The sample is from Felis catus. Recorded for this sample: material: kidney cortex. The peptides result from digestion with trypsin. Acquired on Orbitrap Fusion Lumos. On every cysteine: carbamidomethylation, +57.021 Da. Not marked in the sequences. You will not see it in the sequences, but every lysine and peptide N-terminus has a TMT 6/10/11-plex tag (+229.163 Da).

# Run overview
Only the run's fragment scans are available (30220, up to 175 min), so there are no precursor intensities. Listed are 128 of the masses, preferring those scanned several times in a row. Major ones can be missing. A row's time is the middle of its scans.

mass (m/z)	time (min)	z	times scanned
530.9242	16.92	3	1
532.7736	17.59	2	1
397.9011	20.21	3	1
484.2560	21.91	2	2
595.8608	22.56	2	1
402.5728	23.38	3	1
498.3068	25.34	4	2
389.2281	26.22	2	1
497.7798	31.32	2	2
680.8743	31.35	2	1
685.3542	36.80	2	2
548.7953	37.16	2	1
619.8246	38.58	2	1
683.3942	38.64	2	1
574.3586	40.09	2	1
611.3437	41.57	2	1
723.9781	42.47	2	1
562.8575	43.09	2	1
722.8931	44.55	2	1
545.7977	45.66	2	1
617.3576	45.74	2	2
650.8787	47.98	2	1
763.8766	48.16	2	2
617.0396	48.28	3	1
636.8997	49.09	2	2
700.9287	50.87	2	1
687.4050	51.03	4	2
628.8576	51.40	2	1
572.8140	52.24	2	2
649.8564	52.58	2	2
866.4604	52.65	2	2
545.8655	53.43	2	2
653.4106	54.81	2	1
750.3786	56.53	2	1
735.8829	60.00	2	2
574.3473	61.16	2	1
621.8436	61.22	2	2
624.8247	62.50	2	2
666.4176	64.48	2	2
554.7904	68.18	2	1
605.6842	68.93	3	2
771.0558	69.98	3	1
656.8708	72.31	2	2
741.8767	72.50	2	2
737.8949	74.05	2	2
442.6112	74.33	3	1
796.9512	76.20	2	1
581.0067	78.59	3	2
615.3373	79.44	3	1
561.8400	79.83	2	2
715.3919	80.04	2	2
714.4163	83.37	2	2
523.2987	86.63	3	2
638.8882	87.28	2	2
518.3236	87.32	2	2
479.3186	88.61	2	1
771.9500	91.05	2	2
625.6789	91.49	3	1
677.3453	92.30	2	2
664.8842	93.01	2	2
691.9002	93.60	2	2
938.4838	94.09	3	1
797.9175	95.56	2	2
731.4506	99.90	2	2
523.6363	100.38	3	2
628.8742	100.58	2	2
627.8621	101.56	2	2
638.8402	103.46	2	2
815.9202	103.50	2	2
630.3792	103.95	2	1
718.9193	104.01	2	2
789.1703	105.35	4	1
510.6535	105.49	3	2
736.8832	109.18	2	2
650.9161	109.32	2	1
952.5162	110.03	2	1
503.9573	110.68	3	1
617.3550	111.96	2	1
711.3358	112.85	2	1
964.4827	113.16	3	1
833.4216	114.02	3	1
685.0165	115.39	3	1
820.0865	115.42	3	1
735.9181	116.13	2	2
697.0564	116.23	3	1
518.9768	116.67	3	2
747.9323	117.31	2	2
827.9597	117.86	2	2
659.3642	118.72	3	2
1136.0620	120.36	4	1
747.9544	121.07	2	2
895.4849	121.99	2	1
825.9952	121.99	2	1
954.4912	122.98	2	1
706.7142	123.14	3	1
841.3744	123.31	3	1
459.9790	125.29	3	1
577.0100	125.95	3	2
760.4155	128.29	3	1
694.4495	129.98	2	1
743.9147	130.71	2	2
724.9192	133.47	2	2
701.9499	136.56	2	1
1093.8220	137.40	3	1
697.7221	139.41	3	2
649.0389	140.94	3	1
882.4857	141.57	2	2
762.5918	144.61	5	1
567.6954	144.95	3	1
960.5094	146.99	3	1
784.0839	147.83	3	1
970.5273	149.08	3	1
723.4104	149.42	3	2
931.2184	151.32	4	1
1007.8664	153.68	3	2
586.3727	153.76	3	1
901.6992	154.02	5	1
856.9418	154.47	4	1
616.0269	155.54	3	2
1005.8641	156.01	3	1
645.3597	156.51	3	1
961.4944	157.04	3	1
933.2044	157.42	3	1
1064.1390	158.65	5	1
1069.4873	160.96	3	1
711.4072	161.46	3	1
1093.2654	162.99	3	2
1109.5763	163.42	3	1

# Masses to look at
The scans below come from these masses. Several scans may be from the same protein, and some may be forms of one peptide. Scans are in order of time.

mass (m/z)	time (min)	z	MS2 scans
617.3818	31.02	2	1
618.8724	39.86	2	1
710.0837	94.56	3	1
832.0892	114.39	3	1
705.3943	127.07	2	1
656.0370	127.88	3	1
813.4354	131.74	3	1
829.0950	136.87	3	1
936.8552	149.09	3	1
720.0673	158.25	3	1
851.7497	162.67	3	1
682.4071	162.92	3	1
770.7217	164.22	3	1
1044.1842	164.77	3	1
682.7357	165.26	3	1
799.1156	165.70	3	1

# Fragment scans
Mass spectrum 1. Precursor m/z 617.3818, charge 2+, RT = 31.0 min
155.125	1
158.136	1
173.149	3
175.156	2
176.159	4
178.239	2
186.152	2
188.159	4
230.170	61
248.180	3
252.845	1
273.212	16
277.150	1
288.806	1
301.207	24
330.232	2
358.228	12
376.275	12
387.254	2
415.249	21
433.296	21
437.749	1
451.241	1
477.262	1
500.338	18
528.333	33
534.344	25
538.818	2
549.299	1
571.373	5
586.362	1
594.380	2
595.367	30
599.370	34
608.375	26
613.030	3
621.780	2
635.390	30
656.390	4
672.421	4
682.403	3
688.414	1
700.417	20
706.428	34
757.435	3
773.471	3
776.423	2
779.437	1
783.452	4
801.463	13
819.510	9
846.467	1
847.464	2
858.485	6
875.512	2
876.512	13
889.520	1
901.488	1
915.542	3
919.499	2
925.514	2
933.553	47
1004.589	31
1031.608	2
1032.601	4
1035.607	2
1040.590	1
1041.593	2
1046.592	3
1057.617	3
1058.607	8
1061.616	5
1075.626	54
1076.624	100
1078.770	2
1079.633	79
Matches: {"AGGLATTGK": "very high"}
Peak labels: 376.275 y1 | 433.296 y2 | 534.344 y3 | 635.390 y4 | 706.428 y5 | 819.510 y6 | 933.553 y8 | 301.207 b1 | 358.228 b2 | 415.249 b3 | 528.333 b4 | 599.370 b5 | 700.417 b6 | 801.463 b7 | 858.485 b8 | 688.414 y5-H2O | 915.542 y8-H2O | 682.403 b6-H2O | 783.452 b7-H2O | 273.212 a1 | 330.232 a2 | 387.254 a3 | 500.338 a4 | 571.373 a5 | 672.421 a6 | 773.471 a7 | 608.375 parent-H2O 2+ | 230.170 tag ion

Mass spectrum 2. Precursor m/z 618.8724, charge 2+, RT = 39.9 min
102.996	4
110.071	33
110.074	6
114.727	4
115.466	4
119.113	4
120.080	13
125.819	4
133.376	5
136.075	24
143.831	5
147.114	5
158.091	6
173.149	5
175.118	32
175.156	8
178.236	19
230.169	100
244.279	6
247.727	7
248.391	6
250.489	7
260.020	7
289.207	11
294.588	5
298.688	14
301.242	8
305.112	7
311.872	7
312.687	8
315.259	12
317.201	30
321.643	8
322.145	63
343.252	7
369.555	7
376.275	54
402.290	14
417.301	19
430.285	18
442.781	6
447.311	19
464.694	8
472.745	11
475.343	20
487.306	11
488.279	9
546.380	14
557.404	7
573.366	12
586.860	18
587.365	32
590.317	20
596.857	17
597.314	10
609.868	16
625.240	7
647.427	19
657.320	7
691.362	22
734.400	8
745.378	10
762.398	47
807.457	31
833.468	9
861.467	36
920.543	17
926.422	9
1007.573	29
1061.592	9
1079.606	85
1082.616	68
Matches: {"SLCTAVK": "very high"}
Peak labels: 376.275 y1 | 475.343 y2 | 546.380 y3 | 647.427 y4 | 807.457 y5 | 920.543 y6 | 317.201 b1 | 430.285 b2 | 590.317 b3 | 691.362 b4 | 762.398 b5 | 861.467 b6 | 289.207 a1 | 402.290 a2 | 734.400 a5 | 833.468 a6 | 609.868 parent-H2O 2+ | 230.169 tag ion

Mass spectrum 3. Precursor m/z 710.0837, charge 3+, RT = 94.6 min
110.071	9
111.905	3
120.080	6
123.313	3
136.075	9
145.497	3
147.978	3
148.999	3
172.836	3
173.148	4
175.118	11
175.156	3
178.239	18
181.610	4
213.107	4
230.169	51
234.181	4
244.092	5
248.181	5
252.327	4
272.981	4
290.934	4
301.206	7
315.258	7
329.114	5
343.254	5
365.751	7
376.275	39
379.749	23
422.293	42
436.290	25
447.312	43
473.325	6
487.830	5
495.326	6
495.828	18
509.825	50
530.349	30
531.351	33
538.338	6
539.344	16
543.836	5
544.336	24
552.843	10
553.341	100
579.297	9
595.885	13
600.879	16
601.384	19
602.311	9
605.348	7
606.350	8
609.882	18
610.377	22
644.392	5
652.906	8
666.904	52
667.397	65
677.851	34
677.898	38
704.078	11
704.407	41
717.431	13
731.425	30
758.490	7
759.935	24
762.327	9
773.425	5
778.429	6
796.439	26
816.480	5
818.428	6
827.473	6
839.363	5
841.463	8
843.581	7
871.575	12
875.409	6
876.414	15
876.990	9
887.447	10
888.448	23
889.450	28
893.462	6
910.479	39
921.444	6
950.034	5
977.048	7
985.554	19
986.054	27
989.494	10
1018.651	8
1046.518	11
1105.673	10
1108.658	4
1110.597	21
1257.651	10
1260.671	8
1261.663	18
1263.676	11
Matches: {"KGNIFSLNEGYAK": "very high"}
Peak labels: 376.275 y1 | 447.312 y2 | 610.377 y3 | 667.397 y4 | 796.439 y5 | 910.479 y6 | 1110.597 y8 | 758.490 b3 | 379.749 b3 2+ | 871.575 b4 | 436.290 b4 2+ | 1018.651 b5 | 509.825 b5 2+ | 1105.673 b6 | 553.341 b6 2+ | 609.882 b7 2+ | 666.904 b8 2+ | 731.425 b9 2+ | 759.935 b10 2+ | 841.463 b11 2+ | 876.990 b12 2+ | 778.429 y5-H2O | 893.462 y6-NH3 | 544.336 b6-H2O 2+ | 600.879 b7-H2O 2+ | 843.581 a4 | 704.078 parent-H2O 3+ | 704.407 parent-NH3 3+ | 244.092 internal NE | 120.080 F immonium | 136.075 Y immonium | 230.169 tag ion | 601.384 b7-H2O 2+ M+1

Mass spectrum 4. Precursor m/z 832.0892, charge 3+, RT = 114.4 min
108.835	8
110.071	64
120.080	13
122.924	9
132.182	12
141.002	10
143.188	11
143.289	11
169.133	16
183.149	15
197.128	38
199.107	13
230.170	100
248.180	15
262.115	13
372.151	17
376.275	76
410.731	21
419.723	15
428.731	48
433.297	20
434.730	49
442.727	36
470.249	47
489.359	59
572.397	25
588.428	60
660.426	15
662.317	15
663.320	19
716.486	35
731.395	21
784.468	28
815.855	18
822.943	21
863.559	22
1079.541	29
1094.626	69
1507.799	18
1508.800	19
Matches: unknown

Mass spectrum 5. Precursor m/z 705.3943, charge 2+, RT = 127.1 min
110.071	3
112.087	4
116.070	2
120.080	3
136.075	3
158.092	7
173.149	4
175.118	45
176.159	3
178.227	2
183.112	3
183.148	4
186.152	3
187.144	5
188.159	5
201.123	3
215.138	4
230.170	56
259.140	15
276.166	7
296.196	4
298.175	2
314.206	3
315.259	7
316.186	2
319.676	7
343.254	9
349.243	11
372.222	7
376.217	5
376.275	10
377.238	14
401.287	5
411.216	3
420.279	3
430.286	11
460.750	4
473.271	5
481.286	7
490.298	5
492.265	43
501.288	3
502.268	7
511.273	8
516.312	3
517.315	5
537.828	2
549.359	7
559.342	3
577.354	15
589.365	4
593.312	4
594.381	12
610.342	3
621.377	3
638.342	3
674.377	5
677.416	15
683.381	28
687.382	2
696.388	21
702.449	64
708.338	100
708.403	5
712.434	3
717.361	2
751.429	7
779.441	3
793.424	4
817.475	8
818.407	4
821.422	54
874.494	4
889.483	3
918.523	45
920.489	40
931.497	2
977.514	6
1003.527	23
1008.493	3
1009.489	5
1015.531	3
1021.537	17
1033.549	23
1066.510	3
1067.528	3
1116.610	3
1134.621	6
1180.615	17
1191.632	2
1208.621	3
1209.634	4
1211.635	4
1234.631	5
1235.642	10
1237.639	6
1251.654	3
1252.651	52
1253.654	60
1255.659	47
Matches: {"FDTDIVTLTR": "very high"}
Peak labels: 175.118 y1 | 276.166 y2 | 490.298 y4 | 589.365 y5 | 702.449 y6 | 817.475 y7 | 918.523 y8 | 1033.549 y9 | 377.238 b1 | 492.265 b2 | 593.312 b3 | 708.338 b4 | 821.422 b5 | 920.489 b6 | 1021.537 b7 | 1134.621 b8 | 158.092 y1-NH3 | 259.140 y2-NH3 | 372.222 y3-NH3 | 473.271 y4-NH3 | 1015.531 y9-H2O | 1003.527 b7-H2O | 1116.610 b8-H2O | 349.243 a1 | 793.424 a5 | 696.388 parent-H2O 2+ | 183.112 internal VT-H2O | 187.144 internal TL-CO | 201.123 internal VT | 215.138 internal TL | 296.196 internal IVT-H2O | 298.175 internal TLT-H2O | 314.206 internal IVT | 316.186 internal TLT | 112.087 R-NH3 immonium | 120.080 F immonium | 230.170 tag ion

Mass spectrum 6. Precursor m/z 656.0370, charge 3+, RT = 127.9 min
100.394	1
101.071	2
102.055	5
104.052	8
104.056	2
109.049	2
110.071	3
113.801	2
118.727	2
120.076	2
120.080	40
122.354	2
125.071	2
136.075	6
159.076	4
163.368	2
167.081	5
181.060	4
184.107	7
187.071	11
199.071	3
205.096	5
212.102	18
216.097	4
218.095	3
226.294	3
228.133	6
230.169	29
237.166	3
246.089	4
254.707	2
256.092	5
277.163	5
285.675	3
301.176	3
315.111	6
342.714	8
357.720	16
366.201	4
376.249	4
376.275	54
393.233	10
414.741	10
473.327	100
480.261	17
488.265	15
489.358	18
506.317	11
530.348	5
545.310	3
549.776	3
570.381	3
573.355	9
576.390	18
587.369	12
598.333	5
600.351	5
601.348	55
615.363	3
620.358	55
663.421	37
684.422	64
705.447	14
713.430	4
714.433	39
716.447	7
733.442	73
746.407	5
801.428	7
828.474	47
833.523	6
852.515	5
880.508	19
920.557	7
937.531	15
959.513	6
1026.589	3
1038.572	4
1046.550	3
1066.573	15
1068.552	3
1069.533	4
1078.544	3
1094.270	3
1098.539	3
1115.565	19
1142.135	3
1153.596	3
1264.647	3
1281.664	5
Matches: {"SGNIINMSSVASSLK": "very high"}
Peak labels: 376.275 y1 | 489.358 y2 | 576.390 y3 | 663.421 y4 | 833.523 y6 | 920.557 y7 | 488.265 b3 | 601.348 b4 | 714.433 b5 | 828.474 b6 | 959.513 b7 | 1046.550 b8 | 716.447 y5-H2O | 1115.565 b9-H2O | 573.355 a4 | 104.052 M immonium | 230.169 tag ion
Probable co-eluting peptide: YLNIFGESQPNPK (3+), giving 473.327 y2 | 506.317 b2 | 587.369 y3 | 620.358 b3 | 684.422 y4 | 733.442 b4 | 880.508 b5 | 937.531 b6 | 1066.573 b7 | 1281.664 b9

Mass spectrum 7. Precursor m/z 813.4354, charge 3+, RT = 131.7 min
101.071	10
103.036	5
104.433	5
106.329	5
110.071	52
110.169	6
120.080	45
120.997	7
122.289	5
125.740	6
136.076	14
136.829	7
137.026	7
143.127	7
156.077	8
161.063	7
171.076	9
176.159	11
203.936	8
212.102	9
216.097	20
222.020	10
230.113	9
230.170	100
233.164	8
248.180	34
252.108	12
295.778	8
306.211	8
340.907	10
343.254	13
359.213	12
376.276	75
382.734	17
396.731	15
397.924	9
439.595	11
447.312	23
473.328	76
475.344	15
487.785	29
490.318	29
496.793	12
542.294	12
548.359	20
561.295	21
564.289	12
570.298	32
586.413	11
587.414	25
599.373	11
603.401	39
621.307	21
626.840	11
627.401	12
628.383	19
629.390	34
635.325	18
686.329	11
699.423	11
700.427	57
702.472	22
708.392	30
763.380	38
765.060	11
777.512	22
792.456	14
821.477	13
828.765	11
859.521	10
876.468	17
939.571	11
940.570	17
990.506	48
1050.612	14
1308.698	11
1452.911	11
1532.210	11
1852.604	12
Matches: {"EFEQLNHNFSNFVLNK": "very high"}
Peak labels: 376.276 y1 | 490.318 y2 | 603.401 y3 | 702.472 y4 | 1050.612 y7 | 359.213 b1 | 635.325 b3 | 763.380 b4 | 876.468 b5 | 990.506 b6 | 564.289 b7 2+ | 621.307 b8 2+ | 686.329 b9-NH3 2+ | 101.071 Q immonium | 110.071 H immonium | 120.080 F immonium | 230.170 tag ion

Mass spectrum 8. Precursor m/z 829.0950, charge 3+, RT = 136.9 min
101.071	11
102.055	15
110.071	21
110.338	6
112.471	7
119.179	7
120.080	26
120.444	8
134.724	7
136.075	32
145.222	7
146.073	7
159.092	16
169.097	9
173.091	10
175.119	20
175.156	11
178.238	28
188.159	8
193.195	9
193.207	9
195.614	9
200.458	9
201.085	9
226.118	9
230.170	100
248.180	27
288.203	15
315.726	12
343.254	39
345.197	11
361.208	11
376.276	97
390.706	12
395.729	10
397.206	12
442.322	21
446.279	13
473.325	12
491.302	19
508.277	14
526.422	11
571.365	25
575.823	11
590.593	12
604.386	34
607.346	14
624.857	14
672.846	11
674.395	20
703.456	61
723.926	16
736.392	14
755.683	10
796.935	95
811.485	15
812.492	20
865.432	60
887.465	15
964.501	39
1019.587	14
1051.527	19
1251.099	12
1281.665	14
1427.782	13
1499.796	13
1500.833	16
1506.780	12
Matches: {"MFVEEVSTGQECGVVLDK": "very high"}
Peak labels: 376.276 y1 | 491.302 y2 | 604.386 y3 | 703.456 y4 | 1019.587 y7 | 361.208 b1 | 508.277 b2 | 607.346 b3 | 736.392 b4 | 865.432 b5 | 964.501 b6 | 1051.527 b7 | 101.071 Q immonium | 102.055 E immonium | 120.080 F immonium | 230.170 tag ion

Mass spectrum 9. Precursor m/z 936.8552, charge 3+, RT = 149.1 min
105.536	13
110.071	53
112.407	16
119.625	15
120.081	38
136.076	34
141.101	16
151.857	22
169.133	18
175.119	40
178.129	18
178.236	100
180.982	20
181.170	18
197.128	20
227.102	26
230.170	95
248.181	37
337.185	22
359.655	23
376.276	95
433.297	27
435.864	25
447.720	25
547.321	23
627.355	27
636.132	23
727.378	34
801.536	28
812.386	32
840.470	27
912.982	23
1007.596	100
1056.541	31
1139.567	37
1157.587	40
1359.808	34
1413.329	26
Matches: {"DPVGEISETPPPPAALPVALPAVANR with an M+1 precursor": "high"}
Peak labels: 175.119 y1 | 627.355 y6 | 1007.596 y10 | 1359.808 y14 | 727.378 b5 | 840.470 b6 | 1056.541 b8 | 1157.587 b9 | 1139.567 b9-H2O | 337.185 internal PPAA | 547.321 internal PPPAAL | 230.170 tag ion

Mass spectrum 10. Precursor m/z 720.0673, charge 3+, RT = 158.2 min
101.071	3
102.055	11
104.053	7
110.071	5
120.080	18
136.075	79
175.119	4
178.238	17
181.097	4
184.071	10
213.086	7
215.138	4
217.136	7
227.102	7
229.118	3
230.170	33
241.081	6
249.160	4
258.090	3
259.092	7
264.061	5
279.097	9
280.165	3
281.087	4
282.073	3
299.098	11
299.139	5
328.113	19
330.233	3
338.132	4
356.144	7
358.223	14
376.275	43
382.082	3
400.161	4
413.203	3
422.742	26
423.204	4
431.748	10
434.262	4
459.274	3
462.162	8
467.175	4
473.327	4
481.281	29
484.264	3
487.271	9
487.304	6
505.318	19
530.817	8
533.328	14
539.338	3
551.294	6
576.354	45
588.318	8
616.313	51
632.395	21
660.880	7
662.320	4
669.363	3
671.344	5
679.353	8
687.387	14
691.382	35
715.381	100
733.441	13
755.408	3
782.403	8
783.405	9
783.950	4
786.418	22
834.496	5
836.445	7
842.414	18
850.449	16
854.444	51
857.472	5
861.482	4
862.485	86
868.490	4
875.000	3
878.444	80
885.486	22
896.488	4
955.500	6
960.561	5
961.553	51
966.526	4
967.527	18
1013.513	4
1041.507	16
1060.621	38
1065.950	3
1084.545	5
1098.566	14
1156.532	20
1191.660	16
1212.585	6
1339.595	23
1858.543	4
Matches: {"FGVVTEVVMIYDAEK": "very high"}
Peak labels: 376.275 y1 | 505.318 y2 | 576.354 y3 | 691.382 y4 | 854.444 y5 | 967.527 y6 | 484.264 y6 2+ | 1098.566 y7 | 434.262 b2 | 533.328 b3 | 632.395 b4 | 733.441 b5 | 862.485 b6 | 961.553 b7 | 1060.621 b8 | 1191.660 b9 | 487.304 y2-H2O | 280.165 y3-NH3 2+ | 834.496 a6 | 229.118 internal EV | 279.097 internal YD | 102.055 E immonium | 104.053 M immonium | 120.080 F immonium | 136.075 Y immonium | 230.170 tag ion

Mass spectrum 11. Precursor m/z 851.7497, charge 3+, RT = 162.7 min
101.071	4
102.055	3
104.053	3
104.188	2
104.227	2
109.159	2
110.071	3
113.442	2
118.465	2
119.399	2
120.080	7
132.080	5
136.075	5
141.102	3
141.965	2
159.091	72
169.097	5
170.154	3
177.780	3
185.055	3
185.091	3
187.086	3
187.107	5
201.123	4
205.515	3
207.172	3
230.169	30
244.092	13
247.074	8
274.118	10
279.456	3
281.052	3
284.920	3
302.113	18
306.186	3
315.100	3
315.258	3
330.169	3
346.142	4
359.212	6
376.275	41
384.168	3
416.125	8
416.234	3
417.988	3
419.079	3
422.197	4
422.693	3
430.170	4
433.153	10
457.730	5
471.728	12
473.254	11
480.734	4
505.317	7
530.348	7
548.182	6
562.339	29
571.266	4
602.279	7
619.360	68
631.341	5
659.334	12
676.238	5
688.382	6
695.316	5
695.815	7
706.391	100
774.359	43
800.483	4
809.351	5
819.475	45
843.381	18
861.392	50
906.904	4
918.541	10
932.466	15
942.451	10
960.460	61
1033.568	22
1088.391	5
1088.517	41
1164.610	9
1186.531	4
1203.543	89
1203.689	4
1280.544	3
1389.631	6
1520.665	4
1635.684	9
Matches: {"EGGWDSVQDWMDVLSGGEK": "very high"}
Peak labels: 376.275 y1 | 505.317 y2 | 562.339 y3 | 619.360 y4 | 706.391 y5 | 819.475 y6 | 918.541 y7 | 1033.568 y8 | 1164.610 y9 | 359.212 b1 | 416.234 b2 | 473.254 b3 | 659.334 b4 | 774.359 b5 | 861.392 b6 | 960.460 b7 | 1088.517 b8 | 1203.543 b9 | 1389.631 b10 | 1520.665 b11 | 1635.684 b12 | 688.382 y5-H2O | 843.381 b6-H2O | 942.451 b7-H2O | 631.341 a4 | 932.466 a7 | 169.097 internal SV-H2O | 187.107 internal SV | 201.123 internal LS | 244.092 internal QD | 247.074 internal MD | 274.118 internal WD-CO | 302.113 internal WD | 346.142 internal MDV | 430.170 internal QDW | 433.153 internal DWM | 548.182 internal DWMD | 101.071 Q immonium | 102.055 E immonium | 104.053 M immonium | 159.091 W immonium | 230.169 tag ion

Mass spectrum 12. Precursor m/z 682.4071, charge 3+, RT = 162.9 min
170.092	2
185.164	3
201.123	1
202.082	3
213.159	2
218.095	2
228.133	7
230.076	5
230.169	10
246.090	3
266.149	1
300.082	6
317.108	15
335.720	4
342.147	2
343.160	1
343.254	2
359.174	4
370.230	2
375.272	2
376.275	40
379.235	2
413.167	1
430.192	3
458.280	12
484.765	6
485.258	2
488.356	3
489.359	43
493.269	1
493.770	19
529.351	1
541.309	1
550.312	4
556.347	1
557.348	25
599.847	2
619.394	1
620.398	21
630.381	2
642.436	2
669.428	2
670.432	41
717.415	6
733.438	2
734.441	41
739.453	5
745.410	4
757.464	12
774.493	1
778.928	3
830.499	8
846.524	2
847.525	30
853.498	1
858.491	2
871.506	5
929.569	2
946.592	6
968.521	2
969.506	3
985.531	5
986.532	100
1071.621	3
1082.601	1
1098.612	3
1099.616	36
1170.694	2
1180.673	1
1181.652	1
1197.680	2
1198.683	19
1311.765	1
Matches: {"LDVLSNDLVINMLK": "very high"}
Peak labels: 376.275 y1 | 489.359 y2 | 620.398 y3 | 734.441 y4 | 847.525 y5 | 946.592 y6 | 343.254 b1 | 458.280 b2 | 557.348 b3 | 670.432 b4 | 757.464 b5 | 871.506 b6 | 986.532 b7 | 1099.616 b8 | 1198.683 b9 | 1311.765 b10 | 717.415 y4-NH3 | 830.499 y5-NH3 | 929.569 y6-NH3 | 739.453 b5-H2O | 853.498 b6-H2O | 968.521 b7-H2O | 969.506 b7-NH3 | 1180.673 b9-H2O | 1181.652 b9-NH3 | 529.351 a3 | 642.436 a4 | 1071.621 a8 | 1170.694 a9 | 185.164 internal VL-CO | 201.123 internal LS | 202.082 internal SN | 213.159 internal VL | 218.095 internal NM-CO | 228.133 internal IN | 230.076 internal ND | 246.090 internal NM | 317.108 internal SND | 343.160 internal NDL | 359.174 internal INM | 430.192 internal LSND | 230.169 tag ion

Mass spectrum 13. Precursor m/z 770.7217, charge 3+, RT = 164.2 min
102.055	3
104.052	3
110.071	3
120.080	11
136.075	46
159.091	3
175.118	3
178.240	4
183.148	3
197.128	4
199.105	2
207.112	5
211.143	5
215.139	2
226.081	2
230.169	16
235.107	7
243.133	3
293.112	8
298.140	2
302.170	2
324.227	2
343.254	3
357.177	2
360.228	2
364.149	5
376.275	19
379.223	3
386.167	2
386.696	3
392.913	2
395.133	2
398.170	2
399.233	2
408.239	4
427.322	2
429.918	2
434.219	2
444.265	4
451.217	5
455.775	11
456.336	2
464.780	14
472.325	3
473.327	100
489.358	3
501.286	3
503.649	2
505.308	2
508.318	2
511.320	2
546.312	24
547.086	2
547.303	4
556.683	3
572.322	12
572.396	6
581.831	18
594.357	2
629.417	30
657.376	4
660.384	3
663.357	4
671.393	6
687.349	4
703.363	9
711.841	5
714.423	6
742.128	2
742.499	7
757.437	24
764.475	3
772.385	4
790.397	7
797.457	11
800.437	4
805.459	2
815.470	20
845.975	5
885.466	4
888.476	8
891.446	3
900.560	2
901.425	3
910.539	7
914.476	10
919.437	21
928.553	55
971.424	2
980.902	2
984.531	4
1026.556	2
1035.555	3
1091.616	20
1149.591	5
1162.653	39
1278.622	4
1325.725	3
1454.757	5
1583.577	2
Matches: {"GDVAMSEIENFMPLLMQR": "very high"}
Peak labels: 175.118 y1 | 434.219 y3 | 547.303 y4 | 660.384 y5 | 757.437 y6 | 379.223 y6 2+ | 888.476 y7 | 1035.555 y8 | 1149.591 y9 | 1278.622 y10 | 501.286 b3 | 572.322 b4 | 703.363 b5 | 790.397 b6 | 919.437 b7 | 687.349 y11-H2O 2+ | 772.385 b6-H2O | 901.425 b7-H2O | 891.446 a7 | 102.055 E immonium | 104.052 M immonium | 120.080 F immonium | 230.169 tag ion

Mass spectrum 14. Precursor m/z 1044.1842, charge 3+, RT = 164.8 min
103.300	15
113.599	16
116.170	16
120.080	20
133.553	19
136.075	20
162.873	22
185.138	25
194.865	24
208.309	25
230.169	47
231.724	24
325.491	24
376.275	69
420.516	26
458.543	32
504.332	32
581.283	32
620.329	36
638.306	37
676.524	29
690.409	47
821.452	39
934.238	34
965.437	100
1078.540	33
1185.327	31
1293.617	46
Matches: {"FQDSEEITNIELADAFEQMWQK": "high"}
Peak labels: 376.275 y1 | 504.332 y2 | 690.409 y3 | 821.452 y4 | 620.329 b3 | 965.437 b6 | 1078.540 b7 | 1293.617 b9 | 120.080 F immonium | 230.169 tag ion

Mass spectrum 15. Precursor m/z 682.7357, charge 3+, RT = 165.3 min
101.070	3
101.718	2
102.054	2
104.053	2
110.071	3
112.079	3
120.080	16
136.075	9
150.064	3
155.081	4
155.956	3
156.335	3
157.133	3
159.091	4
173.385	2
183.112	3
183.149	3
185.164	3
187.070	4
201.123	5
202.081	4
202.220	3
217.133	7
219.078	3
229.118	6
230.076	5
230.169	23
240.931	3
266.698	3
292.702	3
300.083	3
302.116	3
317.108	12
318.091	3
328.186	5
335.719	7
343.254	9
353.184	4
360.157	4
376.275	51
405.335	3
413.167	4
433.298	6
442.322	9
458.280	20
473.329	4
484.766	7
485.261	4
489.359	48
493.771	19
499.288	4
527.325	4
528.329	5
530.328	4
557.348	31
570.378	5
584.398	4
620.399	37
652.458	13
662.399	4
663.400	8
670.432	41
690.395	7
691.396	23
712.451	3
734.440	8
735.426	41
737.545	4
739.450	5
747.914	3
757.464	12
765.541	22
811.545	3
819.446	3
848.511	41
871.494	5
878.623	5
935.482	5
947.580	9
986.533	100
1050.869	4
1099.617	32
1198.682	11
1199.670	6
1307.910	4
Compared with scan 12, this peptide measures about 0.99 Da heavier. Shared peaks include scan 12's b4, b5, b7, b8, b9, y1, y2 and y3. Moved by the same mass: that scan's y4 to 735.426, y5 to 848.511, y6 to 947.580.
Matches: {"LDVLSNDLVIN(+0.98)MLK": "very high"}
Peak labels: 376.275 y1 | 489.359 y2 | 620.399 y3 | 735.426 y4 | 848.511 y5 | 947.580 y6 | 343.254 b1 | 458.280 b2 | 557.348 b3 | 670.432 b4 | 757.464 b5 | 986.533 b7 | 1099.617 b8 | 1198.682 b9 | 739.450 b5-H2O | 183.112 internal LS-H2O | 201.123 internal LS | 202.081 internal SN | 229.118 internal DL | 230.076 internal ND | 317.108 internal SND | 328.186 internal DVL | 360.157 internal IN(+0.98)M | 104.053 M immonium | 230.169 tag ion

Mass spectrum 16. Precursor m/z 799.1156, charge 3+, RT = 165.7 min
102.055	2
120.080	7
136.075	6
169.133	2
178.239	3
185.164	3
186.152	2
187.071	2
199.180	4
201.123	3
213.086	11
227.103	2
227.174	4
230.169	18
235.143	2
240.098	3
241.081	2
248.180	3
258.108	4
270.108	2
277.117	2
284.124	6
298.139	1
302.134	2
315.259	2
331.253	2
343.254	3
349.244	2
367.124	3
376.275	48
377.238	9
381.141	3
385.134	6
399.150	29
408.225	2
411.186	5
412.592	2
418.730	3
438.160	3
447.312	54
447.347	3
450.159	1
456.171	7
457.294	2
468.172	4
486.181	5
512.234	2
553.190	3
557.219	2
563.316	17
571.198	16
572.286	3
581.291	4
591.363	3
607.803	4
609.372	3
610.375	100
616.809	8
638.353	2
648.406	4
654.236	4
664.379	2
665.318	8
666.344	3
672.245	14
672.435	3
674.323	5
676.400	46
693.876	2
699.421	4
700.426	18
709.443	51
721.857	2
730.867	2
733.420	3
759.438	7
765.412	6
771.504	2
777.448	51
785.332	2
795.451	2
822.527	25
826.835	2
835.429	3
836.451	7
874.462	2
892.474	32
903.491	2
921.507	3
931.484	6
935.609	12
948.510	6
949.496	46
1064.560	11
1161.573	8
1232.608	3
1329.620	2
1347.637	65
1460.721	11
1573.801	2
Matches: no peptide assigned

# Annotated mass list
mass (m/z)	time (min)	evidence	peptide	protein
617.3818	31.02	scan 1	AGGLATTGK	FBP1
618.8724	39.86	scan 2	SLCTAVK	FBP1
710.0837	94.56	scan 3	KGNIFSLNEGYAK	FBP1
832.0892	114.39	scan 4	unlabelled	-
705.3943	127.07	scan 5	FDTDIVTLTR	FBP1
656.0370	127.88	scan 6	SGNIINMSSVASSLK	BDH2
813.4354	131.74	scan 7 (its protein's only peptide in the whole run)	EFEQLNHNFSNFVLNK	CYP1B1 (rests on one peptide)
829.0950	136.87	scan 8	MFVEEVSTGQECGVVLDK	AARS1
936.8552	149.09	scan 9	DPVGEISETPPPPAALPVALPAVANR with an M+1 precursor	PATJ
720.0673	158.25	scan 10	FGVVTEVVMIYDAEK	DAZAP1
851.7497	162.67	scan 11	EGGWDSVQDWMDVLSGGEK	ABCD3
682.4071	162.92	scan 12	LDVLSNDLVINMLK	FBP1
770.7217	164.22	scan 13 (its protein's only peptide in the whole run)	GDVAMSEIENFMPLLMQR	AP1M2 (rests on one peptide)
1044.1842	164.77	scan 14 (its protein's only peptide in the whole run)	FQDSEEITNIELADAFEQMWQK	GPI-anchor transamidase (A0ABI7Y8C4) (rests on one peptide)
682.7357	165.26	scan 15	LDVLSNDLVIN(+0.98)MLK	FBP1
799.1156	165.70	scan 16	unlabelled	-

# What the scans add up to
- Scans 1, 2, 3, 5, 12 and 15: 5 peptides of Fructose-1,6-bisphosphatase 1 (FBP1, A0ABI7WF20). These scans cover residues 7-16, 37-43, 74-87, 206-218 and 292-300 of its 338 residues.